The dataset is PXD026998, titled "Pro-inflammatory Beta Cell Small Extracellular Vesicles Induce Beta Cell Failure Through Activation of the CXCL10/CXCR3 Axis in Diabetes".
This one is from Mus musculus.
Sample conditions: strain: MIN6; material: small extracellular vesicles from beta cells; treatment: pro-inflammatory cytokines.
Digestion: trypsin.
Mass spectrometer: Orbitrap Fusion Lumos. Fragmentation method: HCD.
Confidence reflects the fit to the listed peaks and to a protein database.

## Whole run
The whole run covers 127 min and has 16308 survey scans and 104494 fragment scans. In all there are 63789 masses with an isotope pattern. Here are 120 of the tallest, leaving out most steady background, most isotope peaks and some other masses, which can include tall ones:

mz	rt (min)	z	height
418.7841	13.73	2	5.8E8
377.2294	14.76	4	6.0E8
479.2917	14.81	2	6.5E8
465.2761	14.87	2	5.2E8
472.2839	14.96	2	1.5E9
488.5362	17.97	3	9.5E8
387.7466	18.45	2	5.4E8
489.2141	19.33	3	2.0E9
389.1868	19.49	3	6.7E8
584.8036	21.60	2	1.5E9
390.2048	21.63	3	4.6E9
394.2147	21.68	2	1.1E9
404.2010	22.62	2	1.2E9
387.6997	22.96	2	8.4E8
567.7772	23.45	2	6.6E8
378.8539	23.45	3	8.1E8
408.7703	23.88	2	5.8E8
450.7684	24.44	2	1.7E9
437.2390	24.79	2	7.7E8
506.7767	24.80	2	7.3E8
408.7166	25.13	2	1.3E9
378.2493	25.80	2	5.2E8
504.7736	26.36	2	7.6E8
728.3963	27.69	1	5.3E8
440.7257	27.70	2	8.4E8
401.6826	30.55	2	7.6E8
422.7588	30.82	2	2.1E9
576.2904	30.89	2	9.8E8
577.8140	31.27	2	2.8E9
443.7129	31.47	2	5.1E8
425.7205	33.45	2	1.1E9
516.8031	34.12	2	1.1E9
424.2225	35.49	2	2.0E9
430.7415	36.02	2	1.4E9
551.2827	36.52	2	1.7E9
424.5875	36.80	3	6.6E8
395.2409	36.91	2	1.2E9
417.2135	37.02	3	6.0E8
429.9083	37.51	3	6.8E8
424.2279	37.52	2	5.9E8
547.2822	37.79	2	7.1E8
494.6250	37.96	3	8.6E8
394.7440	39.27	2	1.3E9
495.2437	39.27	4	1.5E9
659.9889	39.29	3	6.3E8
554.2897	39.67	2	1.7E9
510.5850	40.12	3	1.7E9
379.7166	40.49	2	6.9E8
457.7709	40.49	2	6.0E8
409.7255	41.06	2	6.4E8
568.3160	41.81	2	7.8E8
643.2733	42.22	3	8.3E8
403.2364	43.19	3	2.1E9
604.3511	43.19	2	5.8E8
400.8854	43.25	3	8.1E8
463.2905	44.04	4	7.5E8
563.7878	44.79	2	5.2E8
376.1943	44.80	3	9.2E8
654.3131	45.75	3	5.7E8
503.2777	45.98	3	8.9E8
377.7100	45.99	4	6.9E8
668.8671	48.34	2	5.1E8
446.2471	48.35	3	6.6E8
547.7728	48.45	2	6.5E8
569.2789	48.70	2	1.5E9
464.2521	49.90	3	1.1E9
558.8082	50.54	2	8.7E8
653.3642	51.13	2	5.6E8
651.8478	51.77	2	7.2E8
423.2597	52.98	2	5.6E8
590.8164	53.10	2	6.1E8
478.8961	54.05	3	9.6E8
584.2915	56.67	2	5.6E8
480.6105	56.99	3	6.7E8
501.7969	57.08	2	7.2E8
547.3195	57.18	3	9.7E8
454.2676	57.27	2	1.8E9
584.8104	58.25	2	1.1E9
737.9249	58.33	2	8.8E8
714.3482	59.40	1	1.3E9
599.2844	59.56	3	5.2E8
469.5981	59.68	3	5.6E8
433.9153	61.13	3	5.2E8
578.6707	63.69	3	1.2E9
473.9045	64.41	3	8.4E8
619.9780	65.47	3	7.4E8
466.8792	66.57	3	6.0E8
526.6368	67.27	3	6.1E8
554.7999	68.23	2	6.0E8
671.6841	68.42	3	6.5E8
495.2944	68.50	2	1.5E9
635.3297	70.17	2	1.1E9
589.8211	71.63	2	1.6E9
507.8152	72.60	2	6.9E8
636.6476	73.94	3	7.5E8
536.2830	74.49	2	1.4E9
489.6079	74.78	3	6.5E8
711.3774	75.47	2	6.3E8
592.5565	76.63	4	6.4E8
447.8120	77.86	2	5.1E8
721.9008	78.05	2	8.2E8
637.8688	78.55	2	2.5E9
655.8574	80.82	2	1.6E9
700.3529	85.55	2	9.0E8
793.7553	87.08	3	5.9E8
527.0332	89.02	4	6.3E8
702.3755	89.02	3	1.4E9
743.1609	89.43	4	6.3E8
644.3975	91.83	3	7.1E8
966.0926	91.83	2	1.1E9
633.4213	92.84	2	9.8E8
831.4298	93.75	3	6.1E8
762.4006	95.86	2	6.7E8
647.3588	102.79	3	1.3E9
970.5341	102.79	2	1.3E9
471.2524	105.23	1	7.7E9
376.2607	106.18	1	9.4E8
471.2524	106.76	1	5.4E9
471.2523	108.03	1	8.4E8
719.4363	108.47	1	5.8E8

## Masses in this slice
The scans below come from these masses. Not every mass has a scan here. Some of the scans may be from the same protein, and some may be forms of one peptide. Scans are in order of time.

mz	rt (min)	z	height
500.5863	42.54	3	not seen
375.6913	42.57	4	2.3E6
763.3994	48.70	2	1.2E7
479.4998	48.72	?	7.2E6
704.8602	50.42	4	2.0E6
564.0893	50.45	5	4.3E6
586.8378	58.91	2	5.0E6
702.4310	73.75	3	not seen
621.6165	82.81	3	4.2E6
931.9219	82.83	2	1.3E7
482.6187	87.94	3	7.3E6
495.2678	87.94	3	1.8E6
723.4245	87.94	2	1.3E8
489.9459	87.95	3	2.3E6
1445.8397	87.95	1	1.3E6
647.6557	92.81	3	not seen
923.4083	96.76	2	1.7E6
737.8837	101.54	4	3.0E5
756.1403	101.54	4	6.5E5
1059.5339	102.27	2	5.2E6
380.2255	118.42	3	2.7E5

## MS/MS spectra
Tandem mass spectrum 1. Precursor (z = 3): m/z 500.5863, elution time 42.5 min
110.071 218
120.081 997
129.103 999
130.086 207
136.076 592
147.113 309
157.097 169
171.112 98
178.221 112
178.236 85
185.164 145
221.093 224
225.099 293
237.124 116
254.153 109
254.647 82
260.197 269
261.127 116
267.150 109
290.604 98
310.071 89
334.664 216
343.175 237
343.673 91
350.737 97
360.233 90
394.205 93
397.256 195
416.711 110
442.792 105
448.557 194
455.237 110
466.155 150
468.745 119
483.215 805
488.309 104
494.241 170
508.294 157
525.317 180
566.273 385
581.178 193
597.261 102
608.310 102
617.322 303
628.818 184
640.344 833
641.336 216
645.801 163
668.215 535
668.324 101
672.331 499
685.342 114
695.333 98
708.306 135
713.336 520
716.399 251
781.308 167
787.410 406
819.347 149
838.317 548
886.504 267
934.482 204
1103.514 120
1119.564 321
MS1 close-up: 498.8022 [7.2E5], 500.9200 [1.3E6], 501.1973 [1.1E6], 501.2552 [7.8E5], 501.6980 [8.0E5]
Peptide candidates: {"GVSHGQFFDQHLK": 0.99}
Interpreted peaks: 147.113: y1; 260.197: y2; 397.256: y3; 525.317: y4; 640.344: y5; 787.410: y6; 394.205: y6^2; 934.482: y7; 1119.564: y9; 628.818: y10^2; 672.331: y11^2; 448.557: y11^3; 157.097: b2; 566.273: b6; 713.336: b7; 130.086: y1-NH3; 508.294: y4-NH3; 254.647: y4-NH3^2; 695.333: b7-H2O; 668.324: b12-H2O^2; 129.103: a2; 685.342: a7; 225.099: internal SH; 494.241: internal DQHL; 110.071: immonium H; 120.081: immonium F

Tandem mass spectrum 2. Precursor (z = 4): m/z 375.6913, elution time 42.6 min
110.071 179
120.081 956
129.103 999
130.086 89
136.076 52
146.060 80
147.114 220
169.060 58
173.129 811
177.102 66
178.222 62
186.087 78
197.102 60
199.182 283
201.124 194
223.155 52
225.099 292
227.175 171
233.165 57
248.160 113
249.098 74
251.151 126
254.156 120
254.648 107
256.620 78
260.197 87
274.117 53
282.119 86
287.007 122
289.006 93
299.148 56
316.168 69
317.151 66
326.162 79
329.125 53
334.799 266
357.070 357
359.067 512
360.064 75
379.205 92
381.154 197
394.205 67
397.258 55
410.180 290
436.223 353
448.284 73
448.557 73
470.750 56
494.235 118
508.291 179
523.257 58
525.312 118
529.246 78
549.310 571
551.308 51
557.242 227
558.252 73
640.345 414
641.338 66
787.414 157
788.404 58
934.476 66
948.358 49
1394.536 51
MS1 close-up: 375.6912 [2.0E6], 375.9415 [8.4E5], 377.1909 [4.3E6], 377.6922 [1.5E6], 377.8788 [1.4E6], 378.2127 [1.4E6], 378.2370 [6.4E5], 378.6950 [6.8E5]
The same neutral mass as scan 1, in a different charge state and at about the same time. Recurring here: scan 1's y1, y2, y3, y4, y5, y6, y7 and y11^3.
Peptide candidates: {"GVSHGQFFDQHLK": 0.99}
Interpreted peaks: 147.114: y1; 260.197: y2; 397.258: y3; 525.312: y4; 640.345: y5; 787.414: y6; 934.476: y7; 448.557: y11^3; 130.086: y1-NH3; 508.291: y4-NH3; 254.648: y4-NH3^2; 523.257: y8-NH3^2; 129.103: a2; 282.119: internal SHG; 381.154: internal DQH; 410.180: internal SHGQ; 494.235: internal DQHL; 110.071: immonium H; 120.081: immonium F

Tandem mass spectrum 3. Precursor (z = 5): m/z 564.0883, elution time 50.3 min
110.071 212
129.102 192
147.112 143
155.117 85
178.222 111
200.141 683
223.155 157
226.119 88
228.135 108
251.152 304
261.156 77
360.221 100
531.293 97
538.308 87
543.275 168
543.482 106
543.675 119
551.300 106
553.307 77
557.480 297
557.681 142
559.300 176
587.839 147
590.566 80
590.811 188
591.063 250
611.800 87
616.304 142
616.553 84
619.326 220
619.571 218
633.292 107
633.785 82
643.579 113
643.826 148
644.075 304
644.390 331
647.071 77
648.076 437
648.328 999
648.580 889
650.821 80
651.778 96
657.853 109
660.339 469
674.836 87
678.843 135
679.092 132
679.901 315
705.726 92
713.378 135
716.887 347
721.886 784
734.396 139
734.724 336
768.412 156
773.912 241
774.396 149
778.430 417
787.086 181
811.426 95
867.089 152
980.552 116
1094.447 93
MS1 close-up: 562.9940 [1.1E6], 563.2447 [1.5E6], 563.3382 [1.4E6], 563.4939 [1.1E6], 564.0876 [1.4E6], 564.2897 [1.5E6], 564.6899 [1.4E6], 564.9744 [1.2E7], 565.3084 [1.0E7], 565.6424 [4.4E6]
Peptide candidates: {"NIDDGTSDRPYSHALVAGIDRYPRK": 0.90}
From: Large ribosomal subunit protein eL27 (Rpl27, P61358)
Interpreted peaks: 147.112: y1; 360.221: y5^2; 538.308: y9^2; 587.839: y10^2; 644.390: y11^2; 679.901: y12^2; 734.396: y19^3; 787.086: y21^3; 228.135: b2; 129.102: y1-H2O; 200.141: a2; 110.071: immonium H; 734.724: y19^3 13C

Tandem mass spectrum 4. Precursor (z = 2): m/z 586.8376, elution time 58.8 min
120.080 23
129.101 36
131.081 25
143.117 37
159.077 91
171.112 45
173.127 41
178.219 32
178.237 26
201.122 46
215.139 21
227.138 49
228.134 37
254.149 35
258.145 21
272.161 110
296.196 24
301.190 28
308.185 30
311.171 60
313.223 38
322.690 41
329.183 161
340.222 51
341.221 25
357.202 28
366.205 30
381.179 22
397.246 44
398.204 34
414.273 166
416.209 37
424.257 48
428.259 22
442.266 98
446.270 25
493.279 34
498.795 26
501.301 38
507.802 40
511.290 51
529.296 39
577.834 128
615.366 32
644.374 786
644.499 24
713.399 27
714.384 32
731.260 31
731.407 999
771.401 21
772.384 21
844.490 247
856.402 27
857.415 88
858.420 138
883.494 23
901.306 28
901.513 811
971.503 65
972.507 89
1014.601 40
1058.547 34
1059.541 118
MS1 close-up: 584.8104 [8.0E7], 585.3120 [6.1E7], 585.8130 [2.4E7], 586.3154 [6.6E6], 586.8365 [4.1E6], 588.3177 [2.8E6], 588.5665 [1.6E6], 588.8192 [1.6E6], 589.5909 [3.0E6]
Peptide candidates: {"TGLGLSPTASLR": 0.99}
Interpreted peaks: 446.270: y4; 644.374: y6; 322.690: y6^2; 731.407: y7; 366.205: y7^2; 844.490: y8; 901.513: y9; 1014.601: y10; 507.802: y10^2; 159.077: b2; 272.161: b3; 329.183: b4; 442.266: b5; 529.296: b6; 428.259: y4-H2O; 713.399: y7-H2O; 714.384: y7-NH3; 357.202: y7-H2O^2; 883.494: y9-H2O; 498.795: y10-H2O^2; 254.149: b3-H2O; 311.171: b4-H2O; 424.257: b5-H2O; 511.290: b6-H2O; 131.081: a2; 301.190: a4; 414.273: a5; 501.301: a6; 577.834: prec-H2O^2; 143.117: internal GL-CO; 171.112: internal GL; 173.127: internal LS-CO; 201.122: internal LS; 228.134: internal GLG; 258.145: internal GLS; 341.221: internal GLGL

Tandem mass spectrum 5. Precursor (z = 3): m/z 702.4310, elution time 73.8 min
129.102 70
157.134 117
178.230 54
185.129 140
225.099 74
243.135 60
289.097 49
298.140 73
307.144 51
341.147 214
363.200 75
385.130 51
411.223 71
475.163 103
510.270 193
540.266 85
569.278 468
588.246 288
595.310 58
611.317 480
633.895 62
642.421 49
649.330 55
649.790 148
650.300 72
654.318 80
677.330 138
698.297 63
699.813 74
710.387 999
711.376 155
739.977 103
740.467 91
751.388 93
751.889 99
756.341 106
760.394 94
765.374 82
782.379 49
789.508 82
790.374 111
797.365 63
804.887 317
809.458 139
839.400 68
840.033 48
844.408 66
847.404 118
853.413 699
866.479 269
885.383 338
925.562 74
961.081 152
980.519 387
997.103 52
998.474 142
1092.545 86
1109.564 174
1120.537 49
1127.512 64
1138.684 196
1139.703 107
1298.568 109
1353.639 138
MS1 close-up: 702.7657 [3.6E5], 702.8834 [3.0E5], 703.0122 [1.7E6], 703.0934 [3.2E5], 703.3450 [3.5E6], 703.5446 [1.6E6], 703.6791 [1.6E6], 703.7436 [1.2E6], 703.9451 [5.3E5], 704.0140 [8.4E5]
Peptide candidates: {"LAAGNTVVIKPAQVTPLTALK": 0.90}
Interpreted peaks: 642.421: y6; 1138.684: y11; 633.895: y12^2; 739.977: y14^2; 789.508: y15^2; 840.033: y16^2; 925.562: y18^2; 961.081: y19^2; 185.129: b2; 129.102: y1-H2O; 510.270: b6-H2O; 157.134: a2

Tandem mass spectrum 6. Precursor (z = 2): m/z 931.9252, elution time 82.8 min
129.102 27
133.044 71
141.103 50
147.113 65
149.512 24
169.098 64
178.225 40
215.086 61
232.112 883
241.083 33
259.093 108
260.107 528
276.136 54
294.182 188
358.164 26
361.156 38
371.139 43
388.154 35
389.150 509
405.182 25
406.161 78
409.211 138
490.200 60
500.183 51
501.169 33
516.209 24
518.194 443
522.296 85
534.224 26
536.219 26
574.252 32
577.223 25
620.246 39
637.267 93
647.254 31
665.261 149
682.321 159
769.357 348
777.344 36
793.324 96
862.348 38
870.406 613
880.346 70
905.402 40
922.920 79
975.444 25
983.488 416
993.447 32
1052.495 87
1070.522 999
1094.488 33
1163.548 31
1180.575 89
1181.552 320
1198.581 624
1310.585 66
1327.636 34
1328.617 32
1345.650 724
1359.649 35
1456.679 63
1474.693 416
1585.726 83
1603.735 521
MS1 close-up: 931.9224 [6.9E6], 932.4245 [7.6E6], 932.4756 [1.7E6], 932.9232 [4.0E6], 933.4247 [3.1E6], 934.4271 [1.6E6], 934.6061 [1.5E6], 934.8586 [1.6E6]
Peptide candidates: {"C(+57.02)VEEFQSLTSC(+57.02)LDFK": 0.99}
Interpreted peaks: 147.113: y1; 294.182: y2; 409.211: y3; 522.296: y4; 682.321: y5; 769.357: y6; 870.406: y7; 983.488: y8; 1070.522: y9; 1198.581: y10; 1345.650: y11; 1474.693: y12; 1603.735: y13; 260.107: b2; 389.150: b3; 518.194: b4; 665.261: b5; 793.324: b6; 880.346: b7; 993.447: b8; 1094.488: b9; 129.102: y1-H2O; 1180.575: y10-H2O; 1181.552: y10-NH3; 1327.636: y11-H2O; 1328.617: y11-NH3; 1456.679: y12-H2O; 1585.726: y13-H2O; 371.139: b3-H2O; 500.183: b4-H2O; 647.254: b5-H2O; 862.348: b7-H2O; 133.044: a1; 232.112: a2; 361.156: a3; 490.200: a4; 637.267: a5; 922.920: prec-H2O^2; 241.083: internal EE-H2O; 259.093: internal EE; 276.136: internal FQ; 358.164: internal VEE; 388.154: internal EEF-H2O; 406.161: internal EEF; 534.224: internal EEFQ; 536.219: internal C(+57.02)LDF

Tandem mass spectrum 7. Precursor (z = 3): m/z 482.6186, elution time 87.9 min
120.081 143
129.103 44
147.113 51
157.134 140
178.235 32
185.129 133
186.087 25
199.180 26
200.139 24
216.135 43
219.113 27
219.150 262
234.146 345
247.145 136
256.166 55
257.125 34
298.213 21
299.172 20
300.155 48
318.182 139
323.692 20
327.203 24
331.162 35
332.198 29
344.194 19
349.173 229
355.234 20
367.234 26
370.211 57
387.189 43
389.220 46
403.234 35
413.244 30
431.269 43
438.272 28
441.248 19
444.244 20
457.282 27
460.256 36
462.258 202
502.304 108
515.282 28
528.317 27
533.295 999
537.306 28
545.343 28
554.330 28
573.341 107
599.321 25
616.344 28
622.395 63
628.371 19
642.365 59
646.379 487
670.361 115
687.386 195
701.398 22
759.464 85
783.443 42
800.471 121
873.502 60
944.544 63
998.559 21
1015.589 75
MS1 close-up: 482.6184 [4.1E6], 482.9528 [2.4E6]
Peptide candidates: {"VFALAANLIAIDSK": 0.99}
Interpreted peaks: 147.113: y1; 234.146: y2; 349.173: y3; 462.258: y4; 533.295: y5; 646.379: y6; 323.692: y6^2; 759.464: y7; 873.502: y8; 944.544: y9; 1015.589: y10; 247.145: b2; 318.182: b3; 431.269: b4; 502.304: b5; 573.341: b6; 687.386: b7; 800.471: b8; 129.103: y1-H2O; 216.135: y2-H2O; 331.162: y3-H2O; 444.244: y4-H2O; 515.282: y5-H2O; 628.371: y6-H2O; 998.559: y10-NH3; 670.361: b7-NH3; 783.443: b8-NH3; 219.150: a2; 545.343: a6; 157.134: internal AL-CO; 185.129: internal AL; 186.087: internal AN; 219.113: internal FA; 256.166: internal ALA; 257.125: internal AAN; 298.213: internal LIA; 299.172: internal ANL; 300.155: internal AID; 327.203: internal ALAA; 332.198: internal FAL; 370.211: internal LAAN; 387.189: internal AIDS; 403.234: internal FALA; 413.244: internal IAID; 120.081: immonium F

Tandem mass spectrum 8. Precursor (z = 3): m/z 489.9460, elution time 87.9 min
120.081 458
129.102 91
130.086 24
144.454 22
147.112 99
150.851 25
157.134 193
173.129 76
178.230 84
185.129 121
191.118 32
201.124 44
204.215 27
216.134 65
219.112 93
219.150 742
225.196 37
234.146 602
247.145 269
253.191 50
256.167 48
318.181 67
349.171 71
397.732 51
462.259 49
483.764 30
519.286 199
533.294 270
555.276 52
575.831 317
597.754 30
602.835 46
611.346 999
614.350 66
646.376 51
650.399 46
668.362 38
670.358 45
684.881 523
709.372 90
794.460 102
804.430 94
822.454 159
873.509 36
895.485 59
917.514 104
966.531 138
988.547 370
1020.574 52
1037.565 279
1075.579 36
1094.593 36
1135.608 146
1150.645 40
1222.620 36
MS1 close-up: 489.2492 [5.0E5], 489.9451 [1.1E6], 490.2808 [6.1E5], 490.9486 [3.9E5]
Peptide candidates: unidentified

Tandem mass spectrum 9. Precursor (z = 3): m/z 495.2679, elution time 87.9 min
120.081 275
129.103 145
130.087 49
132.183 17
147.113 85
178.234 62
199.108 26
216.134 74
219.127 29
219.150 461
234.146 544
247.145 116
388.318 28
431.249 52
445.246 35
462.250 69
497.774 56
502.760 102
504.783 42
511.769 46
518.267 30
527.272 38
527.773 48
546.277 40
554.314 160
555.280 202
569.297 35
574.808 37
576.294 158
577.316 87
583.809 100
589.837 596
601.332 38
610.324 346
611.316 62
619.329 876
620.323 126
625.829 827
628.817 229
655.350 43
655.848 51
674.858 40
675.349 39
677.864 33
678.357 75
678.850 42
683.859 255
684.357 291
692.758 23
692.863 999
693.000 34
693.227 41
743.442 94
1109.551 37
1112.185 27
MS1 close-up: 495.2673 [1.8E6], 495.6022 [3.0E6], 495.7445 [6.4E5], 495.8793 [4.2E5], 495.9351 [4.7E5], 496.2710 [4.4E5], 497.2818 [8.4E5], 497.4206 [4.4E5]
Peptide candidates: {"VFALAANLIAIDSK with a calcium ion in place of two protons (+37.947 Da) (unlocalised)": 0.35}
Interpreted peaks: 147.113: y1; 234.146: y2; 527.272: y10^2; 583.809: y11^2; 619.329: y12^2; 692.863: y13^2; 247.145: b2; 129.103: y1-H2O; 130.087: y1-NH3; 216.134: y2-H2O; 518.267: y10-H2O^2; 574.808: y11-H2O^2; 610.324: y12-H2O^2; 683.859: y13-H2O^2; 219.150: a2; 120.081: immonium F; 527.773: y10^2 13C; 684.357: y13-H2O^2 13C

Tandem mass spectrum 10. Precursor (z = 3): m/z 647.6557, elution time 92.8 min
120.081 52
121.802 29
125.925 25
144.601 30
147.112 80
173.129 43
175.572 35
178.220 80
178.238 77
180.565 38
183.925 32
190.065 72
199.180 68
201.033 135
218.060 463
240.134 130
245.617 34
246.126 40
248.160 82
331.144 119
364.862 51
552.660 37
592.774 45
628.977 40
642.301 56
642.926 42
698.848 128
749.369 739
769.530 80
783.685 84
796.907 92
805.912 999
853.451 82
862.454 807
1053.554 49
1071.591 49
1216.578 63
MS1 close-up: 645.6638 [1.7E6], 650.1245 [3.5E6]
Peptide candidates: {"GC(+57.02)ILTLVERMDEEFTK": 0.99}
From: Eukaryotic translation initiation factor 3 subunit C (Eif3c, Q8R1B4)
Interpreted peaks: 147.112: y1; 248.160: y2; 592.774: y9^2; 642.301: y10^2; 698.848: y11^2; 749.369: y12^2; 805.912: y13^2; 862.454: y14^2; 218.060: b2; 331.144: b3; 796.907: y13-H2O^2; 853.451: y14-H2O^2; 190.065: a2; 120.081: immonium F

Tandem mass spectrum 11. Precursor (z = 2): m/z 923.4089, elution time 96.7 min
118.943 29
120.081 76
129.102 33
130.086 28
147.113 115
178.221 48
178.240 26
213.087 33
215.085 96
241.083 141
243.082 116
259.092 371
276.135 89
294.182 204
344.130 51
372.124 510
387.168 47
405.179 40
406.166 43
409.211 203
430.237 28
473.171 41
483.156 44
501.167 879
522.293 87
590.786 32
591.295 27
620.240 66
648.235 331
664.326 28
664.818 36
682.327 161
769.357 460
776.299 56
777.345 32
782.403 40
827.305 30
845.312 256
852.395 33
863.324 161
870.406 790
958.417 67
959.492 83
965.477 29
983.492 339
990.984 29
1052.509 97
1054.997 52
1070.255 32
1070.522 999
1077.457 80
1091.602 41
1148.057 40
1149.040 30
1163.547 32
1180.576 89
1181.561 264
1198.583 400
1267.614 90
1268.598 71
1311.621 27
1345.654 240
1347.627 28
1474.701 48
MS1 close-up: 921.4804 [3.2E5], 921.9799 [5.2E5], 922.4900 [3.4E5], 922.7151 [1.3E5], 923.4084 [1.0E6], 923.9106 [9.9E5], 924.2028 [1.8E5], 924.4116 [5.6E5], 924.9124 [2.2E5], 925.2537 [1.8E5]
Compared with scan 6, the neutral mass is about 17.03 Da lighter. Shared peaks include scan 6's y5, y6, y7, y8, y9, y10, y11 and y12. Shifted by that mass: that scan's b2 to 243.082, b3 to 372.124, b4 to 501.167, b5 to 648.235, b6 to 776.299.
Peptide candidates: {"C(+39.99)VEEFQSLTSC(+57.02)LDFK": 0.75}
Interpreted peaks: 147.113: y1; 294.182: y2; 409.211: y3; 522.293: y4; 682.327: y5; 769.357: y6; 870.406: y7; 983.492: y8; 1070.522: y9; 1198.583: y10; 1345.654: y11; 1474.701: y12; 243.082: b2; 372.124: b3; 501.167: b4; 648.235: b5; 776.299: b6; 863.324: b7; 1077.457: b9; 129.102: y1-H2O; 130.086: y1-NH3; 852.395: y7-H2O; 965.477: y8-H2O; 1052.509: y9-H2O; 1180.576: y10-H2O; 1181.561: y10-NH3; 590.786: y10-H2O^2; 664.326: y11-H2O^2; 664.818: y11-NH3^2; 483.156: b4-H2O; 845.312: b7-H2O; 215.085: a2; 344.130: a3; 473.171: a4; 620.240: a5; 241.083: internal EE-H2O; 259.092: internal EE; 276.135: internal FQ; 387.168: internal EFQ-H2O; 405.179: internal EFQ; 406.166: internal EEF; 120.081: immonium F

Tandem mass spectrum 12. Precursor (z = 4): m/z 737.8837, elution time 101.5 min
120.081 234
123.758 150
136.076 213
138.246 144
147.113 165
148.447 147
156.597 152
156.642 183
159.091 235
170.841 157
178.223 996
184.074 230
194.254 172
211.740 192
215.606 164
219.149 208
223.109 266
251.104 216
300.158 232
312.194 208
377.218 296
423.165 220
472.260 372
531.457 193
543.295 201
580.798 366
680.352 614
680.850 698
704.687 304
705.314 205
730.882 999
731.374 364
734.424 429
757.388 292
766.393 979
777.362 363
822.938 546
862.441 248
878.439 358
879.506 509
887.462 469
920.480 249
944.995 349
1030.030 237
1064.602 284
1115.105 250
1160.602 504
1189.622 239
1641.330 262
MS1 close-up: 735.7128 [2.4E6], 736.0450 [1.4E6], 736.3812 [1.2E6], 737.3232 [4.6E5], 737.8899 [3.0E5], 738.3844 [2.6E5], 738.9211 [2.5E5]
Peptide candidates: {"ADIWSFGITAIELATGAAPYHKYPPMK": 0.90}
From: Serine/threonine-protein kinase OSR1 (Oxsr1, Q6P9R2)
Interpreted peaks: 147.113: y1; 472.260: y4; 1160.602: y9; 580.798: y9^2; 680.352: y12^2; 730.882: y13^2; 766.393: y14^2; 822.938: y15^2; 887.462: y16^2; 1030.030: y19^2; 1115.105: y21^2; 300.158: b3; 777.362: b7; 757.388: y14-H2O^2; 120.081: immonium F; 136.076: immonium Y; 159.091: immonium W; 680.850: y12^2 13C

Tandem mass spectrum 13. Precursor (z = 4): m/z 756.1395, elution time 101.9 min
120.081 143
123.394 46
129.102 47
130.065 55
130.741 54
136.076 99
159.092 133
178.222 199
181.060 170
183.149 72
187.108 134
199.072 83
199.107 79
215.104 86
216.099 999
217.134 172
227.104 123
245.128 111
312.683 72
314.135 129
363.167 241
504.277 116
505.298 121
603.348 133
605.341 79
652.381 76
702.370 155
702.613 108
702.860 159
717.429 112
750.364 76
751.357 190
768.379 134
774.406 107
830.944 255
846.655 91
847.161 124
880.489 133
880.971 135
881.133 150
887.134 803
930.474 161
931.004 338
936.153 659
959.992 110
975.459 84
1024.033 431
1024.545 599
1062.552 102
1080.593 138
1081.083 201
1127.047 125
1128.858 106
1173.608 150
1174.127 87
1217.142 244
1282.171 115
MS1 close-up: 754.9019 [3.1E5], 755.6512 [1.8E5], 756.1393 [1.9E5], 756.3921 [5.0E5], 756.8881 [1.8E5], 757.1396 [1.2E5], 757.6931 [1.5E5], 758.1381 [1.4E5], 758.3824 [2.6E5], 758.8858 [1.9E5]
Peptide candidates: {"SQFPESWLWTVIEDLKQADKN(+0.98)GISTK": 0.85}
Interpreted peaks: 505.298: y5; 1062.552: y10; 774.406: y14^2; 830.944: y15^2; 880.489: y16^2; 931.004: y17^2; 1024.033: y18^2; 1080.593: y19^2; 1173.608: y20^2; 1217.142: y21^2; 887.134: y23^3; 936.153: y24^3; 702.370: y24^4; 216.099: b2; 363.167: b3; 975.459: b8; 129.102: y1-H2O; 159.092: y3-H2O^2; 199.072: b2-NH3; 199.107: internal PE-CO; 217.134: internal FP-CO; 227.104: internal PE; 245.128: internal FP; 314.135: internal PES; 120.081: immonium F

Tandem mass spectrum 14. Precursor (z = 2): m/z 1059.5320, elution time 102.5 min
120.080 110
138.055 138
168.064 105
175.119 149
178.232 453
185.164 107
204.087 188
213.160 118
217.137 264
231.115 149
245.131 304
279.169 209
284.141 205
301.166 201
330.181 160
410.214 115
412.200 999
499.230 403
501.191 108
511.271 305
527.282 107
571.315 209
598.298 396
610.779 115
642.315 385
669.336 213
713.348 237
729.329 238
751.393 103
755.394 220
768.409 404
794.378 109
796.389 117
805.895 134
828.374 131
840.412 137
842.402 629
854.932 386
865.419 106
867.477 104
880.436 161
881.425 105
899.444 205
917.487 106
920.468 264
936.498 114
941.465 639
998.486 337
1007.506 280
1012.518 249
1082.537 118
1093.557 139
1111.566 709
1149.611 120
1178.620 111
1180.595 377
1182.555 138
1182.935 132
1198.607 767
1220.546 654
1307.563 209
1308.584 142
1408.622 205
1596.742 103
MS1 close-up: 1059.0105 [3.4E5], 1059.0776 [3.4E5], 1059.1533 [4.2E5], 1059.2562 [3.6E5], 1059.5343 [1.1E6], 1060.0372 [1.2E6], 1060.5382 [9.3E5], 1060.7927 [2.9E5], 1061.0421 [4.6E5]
Peptide candidates: {"IVEGQDAEVGLSPWQVMLF": 0.99}
Interpreted peaks: 279.169: y2; 410.214: y3; 920.468: y7; 1007.506: y8; 213.160: b2; 527.282: b5; 642.315: b6; 713.348: b7; 842.402: b8; 941.465: b9; 998.486: b10; 1111.566: b11; 1198.607: b12; 1093.557: b11-H2O; 1180.595: b12-H2O; 185.164: a2; 412.200: internal PWQ; 499.230: internal SPWQ; 511.271: internal PWQV; 755.394: internal PWQVML; 120.080: immonium F

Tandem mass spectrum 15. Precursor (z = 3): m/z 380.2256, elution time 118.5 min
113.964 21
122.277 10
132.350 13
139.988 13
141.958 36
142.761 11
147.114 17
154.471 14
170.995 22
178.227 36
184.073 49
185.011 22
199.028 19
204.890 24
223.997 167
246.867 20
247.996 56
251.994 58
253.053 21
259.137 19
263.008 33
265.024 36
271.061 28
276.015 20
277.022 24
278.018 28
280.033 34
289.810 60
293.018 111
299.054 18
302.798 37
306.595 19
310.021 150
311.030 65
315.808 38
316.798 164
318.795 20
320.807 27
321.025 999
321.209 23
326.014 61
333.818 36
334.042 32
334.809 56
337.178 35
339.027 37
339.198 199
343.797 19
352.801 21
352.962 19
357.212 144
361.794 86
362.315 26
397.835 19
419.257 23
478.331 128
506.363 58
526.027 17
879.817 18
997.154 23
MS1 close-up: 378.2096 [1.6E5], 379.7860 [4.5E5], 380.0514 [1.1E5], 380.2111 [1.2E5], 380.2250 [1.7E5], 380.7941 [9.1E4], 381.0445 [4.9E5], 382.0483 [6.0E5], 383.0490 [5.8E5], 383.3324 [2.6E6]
Peptide candidates: no reliable match

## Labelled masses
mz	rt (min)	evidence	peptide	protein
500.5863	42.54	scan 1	GVSHGQFFDQHLK	-
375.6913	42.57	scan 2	GVSHGQFFDQHLK	-
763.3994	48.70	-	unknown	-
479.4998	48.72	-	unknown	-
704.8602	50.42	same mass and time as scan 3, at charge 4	NIDDGTSDRPYSHALVAGIDRYPRK	Rpl27
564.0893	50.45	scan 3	NIDDGTSDRPYSHALVAGIDRYPRK	Rpl27
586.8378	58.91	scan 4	TGLGLSPTASLR	-
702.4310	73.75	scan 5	LAAGNTVVIKPAQVTPLTALK	-
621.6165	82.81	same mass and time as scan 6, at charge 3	C(+57.02)VEEFQSLTSC(+57.02)LDFK	-
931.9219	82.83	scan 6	C(+57.02)VEEFQSLTSC(+57.02)LDFK	-
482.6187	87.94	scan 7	VFALAANLIAIDSK	-
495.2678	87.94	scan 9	VFALAANLIAIDSK + a calcium ion in place of two protons (+37.947 Da) (site open) (only a guess)	-
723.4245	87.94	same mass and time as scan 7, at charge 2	VFALAANLIAIDSK	-
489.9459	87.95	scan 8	unknown	-
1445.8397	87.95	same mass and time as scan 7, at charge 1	VFALAANLIAIDSK	-
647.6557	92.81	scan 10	GC(+57.02)ILTLVERMDEEFTK	Eif3c
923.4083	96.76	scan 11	C(+39.99)VEEFQSLTSC(+57.02)LDFK (uncertain)	-
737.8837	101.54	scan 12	ADIWSFGITAIELATGAAPYHKYPPMK	Oxsr1
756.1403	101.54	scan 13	SQFPESWLWTVIEDLKQADKN(+0.98)GISTK	-
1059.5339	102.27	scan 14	IVEGQDAEVGLSPWQVMLF	-
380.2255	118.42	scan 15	unknown	-